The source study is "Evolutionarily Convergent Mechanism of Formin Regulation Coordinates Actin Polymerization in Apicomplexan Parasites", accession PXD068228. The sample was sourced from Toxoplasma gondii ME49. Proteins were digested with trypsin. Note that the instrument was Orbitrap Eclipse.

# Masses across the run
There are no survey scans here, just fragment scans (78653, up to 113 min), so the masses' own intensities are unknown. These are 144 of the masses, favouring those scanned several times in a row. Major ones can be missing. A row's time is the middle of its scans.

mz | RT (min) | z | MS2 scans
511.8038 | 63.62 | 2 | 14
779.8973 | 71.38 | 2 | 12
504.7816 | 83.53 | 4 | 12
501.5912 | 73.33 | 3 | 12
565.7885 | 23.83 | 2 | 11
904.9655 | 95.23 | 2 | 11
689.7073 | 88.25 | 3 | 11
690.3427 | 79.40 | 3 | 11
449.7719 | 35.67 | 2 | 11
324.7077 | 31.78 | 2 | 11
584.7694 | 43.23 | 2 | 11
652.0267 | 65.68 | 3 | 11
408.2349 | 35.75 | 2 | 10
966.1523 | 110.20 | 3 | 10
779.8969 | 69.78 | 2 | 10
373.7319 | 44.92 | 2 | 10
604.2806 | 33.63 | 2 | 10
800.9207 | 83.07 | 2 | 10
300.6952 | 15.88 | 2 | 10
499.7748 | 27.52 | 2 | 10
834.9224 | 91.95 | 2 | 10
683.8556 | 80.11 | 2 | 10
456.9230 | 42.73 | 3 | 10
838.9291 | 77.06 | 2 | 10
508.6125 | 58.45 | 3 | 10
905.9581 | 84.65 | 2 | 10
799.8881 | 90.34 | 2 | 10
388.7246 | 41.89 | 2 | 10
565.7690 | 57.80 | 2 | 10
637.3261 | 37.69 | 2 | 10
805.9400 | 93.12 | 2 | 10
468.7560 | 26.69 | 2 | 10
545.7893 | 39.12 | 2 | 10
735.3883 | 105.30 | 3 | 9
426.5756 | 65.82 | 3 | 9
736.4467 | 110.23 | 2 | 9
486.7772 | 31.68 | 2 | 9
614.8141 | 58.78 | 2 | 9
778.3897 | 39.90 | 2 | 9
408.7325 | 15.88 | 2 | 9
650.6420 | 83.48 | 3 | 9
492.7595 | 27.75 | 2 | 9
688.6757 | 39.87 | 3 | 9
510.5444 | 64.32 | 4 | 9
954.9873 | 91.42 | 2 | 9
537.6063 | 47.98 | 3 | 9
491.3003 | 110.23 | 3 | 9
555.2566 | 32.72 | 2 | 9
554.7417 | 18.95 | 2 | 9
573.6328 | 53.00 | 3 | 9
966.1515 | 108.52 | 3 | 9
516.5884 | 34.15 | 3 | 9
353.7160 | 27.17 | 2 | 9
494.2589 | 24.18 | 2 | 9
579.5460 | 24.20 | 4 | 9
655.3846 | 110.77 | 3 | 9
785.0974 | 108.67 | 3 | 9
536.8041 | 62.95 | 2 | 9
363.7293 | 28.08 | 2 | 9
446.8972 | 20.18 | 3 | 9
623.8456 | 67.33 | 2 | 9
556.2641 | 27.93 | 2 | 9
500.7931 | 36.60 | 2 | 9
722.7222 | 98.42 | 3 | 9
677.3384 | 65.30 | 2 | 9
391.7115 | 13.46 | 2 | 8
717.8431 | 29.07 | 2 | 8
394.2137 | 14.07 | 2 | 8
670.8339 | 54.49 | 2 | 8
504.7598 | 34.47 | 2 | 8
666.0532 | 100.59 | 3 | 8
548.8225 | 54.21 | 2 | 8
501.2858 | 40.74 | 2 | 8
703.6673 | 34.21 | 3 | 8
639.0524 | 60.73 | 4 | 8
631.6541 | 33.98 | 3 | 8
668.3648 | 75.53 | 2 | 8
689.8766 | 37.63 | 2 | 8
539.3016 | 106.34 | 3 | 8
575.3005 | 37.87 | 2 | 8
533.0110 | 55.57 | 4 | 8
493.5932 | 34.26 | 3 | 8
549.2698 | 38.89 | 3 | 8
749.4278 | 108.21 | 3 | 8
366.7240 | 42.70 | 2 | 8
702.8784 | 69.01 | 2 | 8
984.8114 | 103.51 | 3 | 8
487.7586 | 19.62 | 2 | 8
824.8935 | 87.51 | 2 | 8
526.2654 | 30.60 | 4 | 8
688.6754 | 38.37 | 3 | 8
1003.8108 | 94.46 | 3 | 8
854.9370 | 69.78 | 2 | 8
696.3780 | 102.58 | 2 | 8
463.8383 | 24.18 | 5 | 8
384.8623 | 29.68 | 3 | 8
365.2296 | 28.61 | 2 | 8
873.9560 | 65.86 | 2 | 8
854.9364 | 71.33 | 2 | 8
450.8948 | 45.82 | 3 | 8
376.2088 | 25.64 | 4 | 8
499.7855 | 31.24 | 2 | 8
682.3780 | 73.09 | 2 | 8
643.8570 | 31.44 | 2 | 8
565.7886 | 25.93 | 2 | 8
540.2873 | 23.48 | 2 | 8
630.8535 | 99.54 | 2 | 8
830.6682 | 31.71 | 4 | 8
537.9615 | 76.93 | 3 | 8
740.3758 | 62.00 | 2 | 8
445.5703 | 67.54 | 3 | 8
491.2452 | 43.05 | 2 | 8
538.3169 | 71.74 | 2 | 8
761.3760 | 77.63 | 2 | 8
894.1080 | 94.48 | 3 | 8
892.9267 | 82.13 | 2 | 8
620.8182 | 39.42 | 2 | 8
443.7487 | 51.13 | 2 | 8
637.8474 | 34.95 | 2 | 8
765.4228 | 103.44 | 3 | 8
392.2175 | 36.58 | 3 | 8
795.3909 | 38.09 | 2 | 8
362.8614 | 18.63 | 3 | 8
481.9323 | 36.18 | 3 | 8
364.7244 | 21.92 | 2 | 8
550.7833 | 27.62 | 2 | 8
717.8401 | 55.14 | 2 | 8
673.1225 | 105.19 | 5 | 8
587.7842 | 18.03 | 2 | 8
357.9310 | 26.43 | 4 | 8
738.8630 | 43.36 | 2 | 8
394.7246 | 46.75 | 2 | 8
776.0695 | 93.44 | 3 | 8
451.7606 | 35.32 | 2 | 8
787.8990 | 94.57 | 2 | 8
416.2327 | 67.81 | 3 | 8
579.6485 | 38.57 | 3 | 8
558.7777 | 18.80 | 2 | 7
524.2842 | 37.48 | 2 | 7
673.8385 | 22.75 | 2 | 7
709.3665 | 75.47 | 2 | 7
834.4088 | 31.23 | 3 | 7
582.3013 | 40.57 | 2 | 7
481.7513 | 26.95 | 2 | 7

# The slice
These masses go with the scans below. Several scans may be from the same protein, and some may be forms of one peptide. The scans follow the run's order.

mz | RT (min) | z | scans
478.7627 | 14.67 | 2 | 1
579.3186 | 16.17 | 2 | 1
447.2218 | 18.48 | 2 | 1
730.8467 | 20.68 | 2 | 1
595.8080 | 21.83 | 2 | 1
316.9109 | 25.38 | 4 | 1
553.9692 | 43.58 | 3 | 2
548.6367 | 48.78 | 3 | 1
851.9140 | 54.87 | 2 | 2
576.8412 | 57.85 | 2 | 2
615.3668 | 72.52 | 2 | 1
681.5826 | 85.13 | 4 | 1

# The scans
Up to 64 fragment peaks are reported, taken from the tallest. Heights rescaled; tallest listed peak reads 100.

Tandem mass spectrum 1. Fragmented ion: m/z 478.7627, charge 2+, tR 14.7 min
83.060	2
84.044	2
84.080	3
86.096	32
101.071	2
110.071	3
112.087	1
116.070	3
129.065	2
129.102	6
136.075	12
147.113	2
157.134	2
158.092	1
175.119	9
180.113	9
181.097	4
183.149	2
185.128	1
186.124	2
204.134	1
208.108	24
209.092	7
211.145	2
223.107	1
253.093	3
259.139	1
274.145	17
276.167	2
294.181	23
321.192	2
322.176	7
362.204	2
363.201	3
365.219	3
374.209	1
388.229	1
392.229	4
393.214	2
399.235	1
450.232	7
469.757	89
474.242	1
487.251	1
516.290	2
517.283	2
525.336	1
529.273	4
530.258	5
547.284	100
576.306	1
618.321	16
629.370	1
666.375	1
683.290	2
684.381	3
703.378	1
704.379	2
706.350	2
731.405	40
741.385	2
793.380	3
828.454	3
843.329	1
Candidates, best first: {"QPLAPSSTR": "firm"}
Source protein: MIF4G domain-containing protein (TGME49_269180, S8GIM9)
Annotation:
- 84.04: immonium Q-NH3
- 86.10: immonium L/I
- 101.07: a1
- 112.09: immonium R-NH3
- 157.13: internal-LA-CO
- 158.09: y1-NH3
- 175.12: y1
- 183.15: internal-PL-CO
- 185.13: internal-LA
- 208.11: b2-H2O
- 209.09: b2-NH3
- 211.15: internal-PL
- 259.14: y2-NH3
- 274.15: y5²⁺
- 276.17: y2
- 321.19: b3-H2O
- 322.18: b3-NH3
- 363.20: y3
- 392.23: b4-H2O
- 393.21: b4-NH3
- 450.23: y4
- 469.76: precursor-H2O²⁺
- 529.27: y5-H2O
- 530.26: y5-NH3
- 547.28: y5
- 618.32: y6
- 731.41: y7
- 828.45: y8

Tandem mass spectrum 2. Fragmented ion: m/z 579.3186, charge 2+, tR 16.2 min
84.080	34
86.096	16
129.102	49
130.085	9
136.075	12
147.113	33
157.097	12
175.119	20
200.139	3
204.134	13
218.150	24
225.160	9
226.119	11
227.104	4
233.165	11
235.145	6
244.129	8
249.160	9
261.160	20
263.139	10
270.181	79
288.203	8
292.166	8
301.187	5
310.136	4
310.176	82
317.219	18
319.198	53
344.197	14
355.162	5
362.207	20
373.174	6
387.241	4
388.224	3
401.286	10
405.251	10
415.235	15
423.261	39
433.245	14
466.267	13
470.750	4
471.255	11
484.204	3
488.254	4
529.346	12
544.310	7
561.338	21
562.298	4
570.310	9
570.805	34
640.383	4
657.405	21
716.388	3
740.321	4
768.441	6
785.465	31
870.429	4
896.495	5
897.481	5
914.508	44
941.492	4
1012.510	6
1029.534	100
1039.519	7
Candidates, best first: {"KDEQQQLLR": "firm"}
Source protein: MIF4G domain-containing protein (TGME49_269180, S8GIM9)
Annotation:
- 84.08: immonium K-NH3
- 86.10: immonium L/I
- 175.12: y1
- 226.12: b2-H2O
- 227.10: b2-NH3
- 244.13: b2
- 288.20: y2
- 355.16: b3-H2O
- 373.17: b3
- 401.29: y3
- 484.20: b4-NH3
- 529.35: y4
- 570.31: precursor-H2O²⁺
- 570.81: precursor-NH3²⁺
- 640.38: y5-NH3
- 657.41: y5
- 740.32: b6-NH3
- 768.44: y6-NH3
- 785.47: y6
- 870.43: b7
- 896.50: y7-H2O
- 897.48: y7-NH3
- 914.51: y7
- 1012.51: y8-NH3
- 1029.53: y8

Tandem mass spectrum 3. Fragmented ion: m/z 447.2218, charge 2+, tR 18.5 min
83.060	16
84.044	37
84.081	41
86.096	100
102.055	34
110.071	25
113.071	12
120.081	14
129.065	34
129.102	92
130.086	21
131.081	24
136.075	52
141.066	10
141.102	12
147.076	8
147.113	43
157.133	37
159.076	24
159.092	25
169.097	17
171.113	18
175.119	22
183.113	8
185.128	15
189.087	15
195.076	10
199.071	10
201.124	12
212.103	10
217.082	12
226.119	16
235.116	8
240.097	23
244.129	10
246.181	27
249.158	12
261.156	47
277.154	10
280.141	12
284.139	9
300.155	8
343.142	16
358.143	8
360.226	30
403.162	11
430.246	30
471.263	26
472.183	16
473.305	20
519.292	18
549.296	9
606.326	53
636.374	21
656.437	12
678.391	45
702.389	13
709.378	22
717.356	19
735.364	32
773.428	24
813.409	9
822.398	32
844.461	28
Candidates, best first: {"ASESSWVK": "firm"}
Source protein: MIF4G domain-containing protein (TGME49_269180, S8GIM9)
Annotation:
- 84.04: immonium E-H2O
- 84.08: immonium K-NH3
- 102.06: immonium E
- 129.10: y1-H2O
- 130.09: y1-NH3
- 131.08: a2
- 141.07: b2-H2O
- 147.11: y1
- 159.08: b2
- 159.09: immonium W
- 246.18: y2
- 519.29: y4
- 606.33: y5
- 717.36: y6-H2O
- 735.36: y6
- 822.40: y7

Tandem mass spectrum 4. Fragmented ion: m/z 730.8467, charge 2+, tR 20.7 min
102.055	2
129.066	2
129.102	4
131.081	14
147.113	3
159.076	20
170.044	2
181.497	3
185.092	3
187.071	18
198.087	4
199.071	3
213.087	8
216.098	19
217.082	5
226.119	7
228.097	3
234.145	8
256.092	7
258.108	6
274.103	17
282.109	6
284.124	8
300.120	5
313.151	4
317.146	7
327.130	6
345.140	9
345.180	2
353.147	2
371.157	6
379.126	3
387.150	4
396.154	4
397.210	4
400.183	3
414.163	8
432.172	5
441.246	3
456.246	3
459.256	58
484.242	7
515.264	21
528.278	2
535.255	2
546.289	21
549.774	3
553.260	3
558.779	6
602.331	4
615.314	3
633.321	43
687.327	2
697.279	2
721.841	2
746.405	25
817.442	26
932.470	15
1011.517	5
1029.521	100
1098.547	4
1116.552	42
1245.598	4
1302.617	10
Candidates, best first: {"SAGESPDALSSPQSK": "firm"}
Source protein: MIF4G domain-containing protein (TGME49_269180, S8GIM9)
Annotation:
- 102.06: immonium E
- 129.07: internal-AG
- 129.10: y1-H2O
- 131.08: a2
- 147.11: y1
- 159.08: b2
- 185.09: internal-SP
- 187.07: internal-GE
- 198.09: b3-H2O
- 199.07: internal-ES-H2O
- 213.09: internal-PD
- 216.10: b3
- 217.08: internal-ES
- 226.12: internal-PQ
- 234.15: y2
- 256.09: internal-GES-H2O
- 258.11: internal-AGE
- 274.10: internal-GES
- 282.11: internal-SPD-H2O
- 284.12: internal-PDA
- 300.12: internal-SPD
- 313.15: internal-SPQ
- 317.15: a4
- 327.13: b4-H2O
- 345.14: b4
- 345.18: y3-NH3
- 371.16: internal-GESP
- 397.21: internal-PDAL
- 400.18: internal-SSPQ
- 414.16: b5-H2O
- 432.17: b5
- 441.25: y4-H2O
- 459.26: y4
- 484.24: internal-PDALS
- 515.26: y10²⁺
- 528.28: y5-H2O
- 546.29: y5
- 549.77: y11-H2O²⁺
- 558.78: y11²⁺
- 615.31: y6-H2O
- 633.32: y6
- 687.33: y14²⁺
- 697.28: b8-H2O
- 721.84: precursor-H2O²⁺
- 746.41: y7
- 817.44: y8
- 932.47: y9
- 1011.52: y10-H2O
- 1029.52: y10
- 1098.55: y11-H2O
- 1116.55: y11
- 1245.60: y12
- 1302.62: y13

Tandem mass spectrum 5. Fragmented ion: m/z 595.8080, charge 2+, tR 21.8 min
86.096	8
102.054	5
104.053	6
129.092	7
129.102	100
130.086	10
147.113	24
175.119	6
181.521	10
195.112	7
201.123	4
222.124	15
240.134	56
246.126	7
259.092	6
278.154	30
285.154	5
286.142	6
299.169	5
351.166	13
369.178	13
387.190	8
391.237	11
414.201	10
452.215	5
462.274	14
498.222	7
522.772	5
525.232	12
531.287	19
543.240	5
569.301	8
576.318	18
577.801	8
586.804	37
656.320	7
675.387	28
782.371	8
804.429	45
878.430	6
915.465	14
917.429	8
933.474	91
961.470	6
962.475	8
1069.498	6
Candidates, best first: {"EKEEVNALMK": "firm"}
Source protein: MIF4G domain-containing protein (TGME49_269180, S8GIM9)
Annotation:
- 86.10: immonium L/I
- 102.05: a1
- 104.05: immonium M
- 129.10: y1-H2O
- 130.09: y1-NH3
- 147.11: y1
- 240.13: b2-H2O
- 259.09: internal-EE
- 278.15: y2
- 285.15: internal-VNA
- 299.17: internal-NAL
- 369.18: b3-H2O
- 387.19: b3
- 391.24: y3
- 414.20: internal-EVNA
- 462.27: y4
- 498.22: b4-H2O
- 522.77: y9-NH3²⁺
- 531.29: y9²⁺
- 576.32: y5
- 586.80: precursor-H2O²⁺
- 675.39: y6
- 782.37: b7-H2O
- 804.43: y7
- 915.47: y8-H2O
- 933.47: y8

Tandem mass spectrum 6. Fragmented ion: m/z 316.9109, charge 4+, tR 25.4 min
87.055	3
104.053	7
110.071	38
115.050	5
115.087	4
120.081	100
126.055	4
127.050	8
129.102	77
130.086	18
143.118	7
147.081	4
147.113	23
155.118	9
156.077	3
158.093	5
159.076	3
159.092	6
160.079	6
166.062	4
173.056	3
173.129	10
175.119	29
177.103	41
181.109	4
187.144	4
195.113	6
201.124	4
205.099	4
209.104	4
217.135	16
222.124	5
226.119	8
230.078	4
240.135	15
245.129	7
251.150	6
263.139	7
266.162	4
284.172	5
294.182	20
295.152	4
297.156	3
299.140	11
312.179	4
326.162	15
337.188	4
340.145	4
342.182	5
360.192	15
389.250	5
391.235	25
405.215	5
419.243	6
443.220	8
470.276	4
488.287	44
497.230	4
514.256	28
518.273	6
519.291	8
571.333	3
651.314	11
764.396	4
Candidates, best first: {"TGGDGLLHAMHR": "firm"}
Source protein: MIF4G domain-containing protein (TGME49_269180, S8GIM9)
Annotation:
- 104.05: immonium M
- 110.07: immonium H
- 158.09: y1-NH3
- 159.08: b2
- 175.12: y1
- 230.08: internal-GGD
- 263.14: y9⁴⁺
- 295.15: y2-NH3
- 312.18: y2
- 326.16: y5²⁺
- 340.15: internal-HAM
- 443.22: y3
- 497.23: y4-NH3
- 514.26: y4
- 651.31: y5
- 764.40: y6

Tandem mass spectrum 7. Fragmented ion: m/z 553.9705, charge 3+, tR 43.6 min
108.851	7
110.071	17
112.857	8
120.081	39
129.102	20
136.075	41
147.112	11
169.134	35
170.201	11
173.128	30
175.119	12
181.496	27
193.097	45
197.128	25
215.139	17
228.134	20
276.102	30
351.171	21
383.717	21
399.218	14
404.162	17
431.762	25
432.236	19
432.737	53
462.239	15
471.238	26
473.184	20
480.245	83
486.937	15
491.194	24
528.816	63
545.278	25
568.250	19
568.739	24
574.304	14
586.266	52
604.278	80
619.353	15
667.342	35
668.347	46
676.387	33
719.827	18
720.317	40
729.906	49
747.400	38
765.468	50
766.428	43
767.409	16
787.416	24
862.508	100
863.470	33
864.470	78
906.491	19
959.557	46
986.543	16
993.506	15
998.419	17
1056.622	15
Candidates, best first: {"M[+15.9949]QQSLPPPPSHAILK": "firm"}
Source protein: MIF4G domain-containing protein (TGME49_269180, S8GIM9)
Annotation:
- 110.07: immonium H
- 129.10: y1-H2O
- 147.11: y1
- 276.10: b2
- 404.16: b3
- 431.76: y8²⁺
- 473.18: b4-H2O
- 491.19: b4
- 528.82: y10²⁺
- 586.27: b5-H2O
- 604.28: b5
- 765.47: y7
- 862.51: y8
- 959.56: y9
- 1056.62: y10

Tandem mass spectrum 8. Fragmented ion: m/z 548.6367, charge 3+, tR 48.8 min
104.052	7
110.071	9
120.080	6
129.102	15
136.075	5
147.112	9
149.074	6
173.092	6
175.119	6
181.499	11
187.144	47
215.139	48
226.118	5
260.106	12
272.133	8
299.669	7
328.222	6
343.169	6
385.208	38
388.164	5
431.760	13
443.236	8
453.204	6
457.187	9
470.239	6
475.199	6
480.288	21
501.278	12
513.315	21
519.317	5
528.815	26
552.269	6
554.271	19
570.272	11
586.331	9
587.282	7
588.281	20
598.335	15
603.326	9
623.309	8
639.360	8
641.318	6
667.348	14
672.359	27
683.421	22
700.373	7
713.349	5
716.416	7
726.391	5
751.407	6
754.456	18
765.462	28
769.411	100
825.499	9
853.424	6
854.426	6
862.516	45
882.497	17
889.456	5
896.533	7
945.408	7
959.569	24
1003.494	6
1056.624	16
Relative to scan 7, this peptide measures about 16.00 Da lighter. The peaks in common include that scan's y1, y7, y8, y8²⁺, y9, y10 and y10²⁺. Moved by the same mass: scan 7's b2 to 260.11, b3 to 388.16, b4 to 475.20, b5 to 588.28.
Candidates, best first: {"MQQSLPPPPSHAILK": "firm"}
Source protein: MIF4G domain-containing protein (TGME49_269180, S8GIM9)
Annotation:
- 104.05: immonium M
- 110.07: immonium H
- 129.10: y1-H2O
- 147.11: y1
- 187.14: y3²⁺
- 260.11: b2
- 388.16: b3
- 431.76: y8²⁺
- 457.19: b4-H2O
- 475.20: b4
- 480.29: y9²⁺
- 528.82: y10²⁺
- 570.27: b5-H2O
- 588.28: b5
- 603.33: internal-PPSHAI
- 765.46: y7
- 862.52: y8
- 959.57: y9
- 1056.62: y10
Apparently also in the isolation window: TLLPPEEVAK (2+, m/z 548.82): b2 215.14, b3 328.22, y6 672.36, y7 769.41, y8 882.50

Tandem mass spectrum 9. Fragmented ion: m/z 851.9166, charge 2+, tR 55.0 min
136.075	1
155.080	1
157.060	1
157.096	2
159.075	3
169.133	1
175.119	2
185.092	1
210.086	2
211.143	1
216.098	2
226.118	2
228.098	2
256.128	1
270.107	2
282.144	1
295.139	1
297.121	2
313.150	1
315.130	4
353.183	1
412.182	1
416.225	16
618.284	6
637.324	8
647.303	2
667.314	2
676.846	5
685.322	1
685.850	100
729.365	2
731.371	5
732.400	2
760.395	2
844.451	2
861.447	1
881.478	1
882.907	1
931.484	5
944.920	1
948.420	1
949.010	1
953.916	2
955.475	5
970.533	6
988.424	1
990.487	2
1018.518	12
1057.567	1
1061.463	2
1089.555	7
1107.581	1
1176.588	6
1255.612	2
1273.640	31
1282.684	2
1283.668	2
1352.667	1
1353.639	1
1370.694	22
Candidates, best first: {"ASSSPPSASSLLSDGPSR": "firm"}
Source protein: MIF4G domain-containing protein (TGME49_269180, S8GIM9)
Annotation:
- 155.08: internal-GP
- 157.10: internal-SP-CO
- 159.08: b2
- 175.12: y1
- 185.09: internal-SP
- 228.10: b3-H2O
- 256.13: internal-PSA
- 270.11: internal-DGP
- 282.14: internal-SPP
- 315.13: b4-H2O
- 353.18: internal-PPSA
- 412.18: b5-H2O
- 416.23: y4
- 618.28: y6
- 637.32: y13²⁺
- 676.85: y14-H2O²⁺
- 685.32: b8
- 685.85: y14²⁺
- 729.37: y15²⁺
- 731.37: y7
- 844.45: y8
- 931.48: y9
- 1018.52: y10
- 1089.56: y11
- 1176.59: y12
- 1273.64: y13
- 1370.69: y14
Apparently also in the isolation window: SQGGQQYFHGAYSHASGAASQPGASPLLQGGTER (4+, m/z 851.40): b2 216.10, y7 760.40, y9 970.53, y10 1057.57, y13 1282.68

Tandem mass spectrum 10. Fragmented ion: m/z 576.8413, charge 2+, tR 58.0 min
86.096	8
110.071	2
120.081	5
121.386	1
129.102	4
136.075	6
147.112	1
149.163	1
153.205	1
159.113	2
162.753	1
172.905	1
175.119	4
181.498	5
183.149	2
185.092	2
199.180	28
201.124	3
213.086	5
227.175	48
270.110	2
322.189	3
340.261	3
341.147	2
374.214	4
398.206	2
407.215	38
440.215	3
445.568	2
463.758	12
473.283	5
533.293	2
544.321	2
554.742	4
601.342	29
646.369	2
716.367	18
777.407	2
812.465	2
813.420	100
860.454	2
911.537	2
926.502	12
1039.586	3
Candidates, best first: {"LLLPDGAVAQR": "firm"}
Source protein: MIF4G domain-containing protein (TGME49_269180, S8GIM9)
Annotation:
- 86.10: immonium L/I
- 175.12: y1
- 185.09: internal-PD-CO
- 199.18: a2
- 213.09: internal-PD
- 227.18: b2
- 270.11: internal-PDG
- 340.26: b3
- 341.15: internal-PDGA
- 374.21: y3
- 398.21: y8-H2O²⁺
- 407.22: y8²⁺
- 440.22: internal-PDGAV
- 463.76: y9²⁺
- 473.28: y4
- 544.32: y5
- 601.34: y6
- 716.37: y7
- 813.42: y8
- 926.50: y9
- 1039.59: y10

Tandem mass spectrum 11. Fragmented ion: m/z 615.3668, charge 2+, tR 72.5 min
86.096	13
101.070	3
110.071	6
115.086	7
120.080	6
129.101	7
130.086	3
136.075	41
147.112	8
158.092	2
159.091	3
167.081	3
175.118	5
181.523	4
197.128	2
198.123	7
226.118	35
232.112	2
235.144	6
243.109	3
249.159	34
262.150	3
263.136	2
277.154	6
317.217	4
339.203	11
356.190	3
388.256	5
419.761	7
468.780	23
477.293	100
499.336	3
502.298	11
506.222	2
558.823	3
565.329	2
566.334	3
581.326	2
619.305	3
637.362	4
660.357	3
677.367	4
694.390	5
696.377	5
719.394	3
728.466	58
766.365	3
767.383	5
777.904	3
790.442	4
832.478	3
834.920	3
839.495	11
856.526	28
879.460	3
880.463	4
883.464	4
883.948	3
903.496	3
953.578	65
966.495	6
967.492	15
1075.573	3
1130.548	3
Candidates, best first: {"LYPQILNAGIK": "firm"}
Source protein: MIF4G domain-containing protein (TGME49_269180, S8GIM9)
Annotation:
- 86.10: immonium L/I
- 101.07: immonium Q
- 129.10: y1-H2O
- 130.09: y1-NH3
- 136.08: immonium Y
- 147.11: y1
- 198.12: internal-PQ-CO
- 226.12: internal-PQ
- 243.11: internal-NAG
- 249.16: a2
- 277.15: b2
- 317.22: y3
- 339.20: internal-PQI
- 356.19: internal-LNAG
- 388.26: y4
- 468.78: y9-NH3²⁺
- 477.29: y9²⁺
- 502.30: y5
- 558.82: y10²⁺
- 637.36: internal-PQILNA
- 728.47: y7
- 839.50: y8-NH3
- 856.53: y8
- 953.58: y9

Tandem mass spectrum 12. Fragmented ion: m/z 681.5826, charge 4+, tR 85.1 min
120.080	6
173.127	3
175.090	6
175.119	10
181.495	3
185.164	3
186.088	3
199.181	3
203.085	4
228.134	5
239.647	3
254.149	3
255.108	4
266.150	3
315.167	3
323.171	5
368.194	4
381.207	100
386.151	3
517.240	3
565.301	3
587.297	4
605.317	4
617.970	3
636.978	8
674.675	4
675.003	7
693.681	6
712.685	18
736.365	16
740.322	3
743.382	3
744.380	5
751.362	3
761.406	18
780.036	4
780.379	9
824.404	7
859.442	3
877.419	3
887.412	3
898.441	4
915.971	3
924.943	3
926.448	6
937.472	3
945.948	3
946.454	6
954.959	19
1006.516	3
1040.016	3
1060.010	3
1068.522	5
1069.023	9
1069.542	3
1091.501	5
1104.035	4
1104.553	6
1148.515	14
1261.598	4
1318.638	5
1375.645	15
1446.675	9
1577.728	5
Candidates, best first: {"GGLSAMAGGLGGFFNQERPDPGEFRR": "firm"}
Source protein: MIF4G domain-containing protein (TGME49_269180, S8GIM9)
Annotation:
- 120.08: immonium F
- 175.09: internal-AM-CO
- 175.12: y1
- 186.09: internal-AGG
- 203.09: internal-AM
- 228.13: b3
- 239.65: y3²⁺
- 315.17: b4
- 368.19: b5-H2O
- 381.21: y6²⁺
- 517.24: b6
- 565.30: y9²⁺
- 587.30: internal-PGEFR
- 617.97: y15³⁺
- 636.98: y16³⁺
- 674.68: y17³⁺
- 675.00: y17³⁺ 13C
- 693.68: y18³⁺
- 712.69: y19³⁺
- 736.37: y20³⁺
- 743.38: y6-H2O
- 744.38: y6-NH3
- 761.41: y6
- 780.04: y21³⁺
- 824.40: y13²⁺
- 926.45: y15²⁺
- 945.95: y16-H2O²⁺
- 946.45: y16-NH3²⁺
- 954.96: y16²⁺
- 1040.02: y18²⁺
- 1060.01: y19-NH3²⁺
- 1068.52: y19²⁺
- 1069.02: y19²⁺ 13C
- 1104.04: y20²⁺
- 1577.73: b17-NH3

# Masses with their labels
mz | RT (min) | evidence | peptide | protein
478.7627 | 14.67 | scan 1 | QPLAPSSTR | MIF4G domain-containing protein (S8GIM9)
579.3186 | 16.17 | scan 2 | KDEQQQLLR | MIF4G domain-containing protein (S8GIM9)
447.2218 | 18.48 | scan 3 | ASESSWVK | MIF4G domain-containing protein (S8GIM9)
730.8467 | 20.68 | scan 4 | SAGESPDALSSPQSK | MIF4G domain-containing protein (S8GIM9)
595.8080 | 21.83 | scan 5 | EKEEVNALMK | MIF4G domain-containing protein (S8GIM9)
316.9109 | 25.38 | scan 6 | TGGDGLLHAMHR | MIF4G domain-containing protein (S8GIM9)
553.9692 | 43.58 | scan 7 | M[+15.9949]QQSLPPPPSHAILK | MIF4G domain-containing protein (S8GIM9)
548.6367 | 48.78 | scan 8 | MQQSLPPPPSHAILK | MIF4G domain-containing protein (S8GIM9)
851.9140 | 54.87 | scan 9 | ASSSPPSASSLLSDGPSR | MIF4G domain-containing protein (S8GIM9)
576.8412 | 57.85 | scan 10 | LLLPDGAVAQR | MIF4G domain-containing protein (S8GIM9)
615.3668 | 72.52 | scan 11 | LYPQILNAGIK | MIF4G domain-containing protein (S8GIM9)
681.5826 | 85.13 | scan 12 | GGLSAMAGGLGGFFNQERPDPGEFRR | MIF4G domain-containing protein (S8GIM9)

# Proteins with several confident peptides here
- Scans 1, 2, 3, 4, 5, 6, 7, 8, 9, 10, 11 and 12: 11 peptides of MIF4G domain-containing protein (TGME49_269180, S8GIM9). These scans cover residues 1764-1774, 1841-1882, 1967-1978, 2031-2079, 2086-2094 and 2111-2131 of its 2668 residues.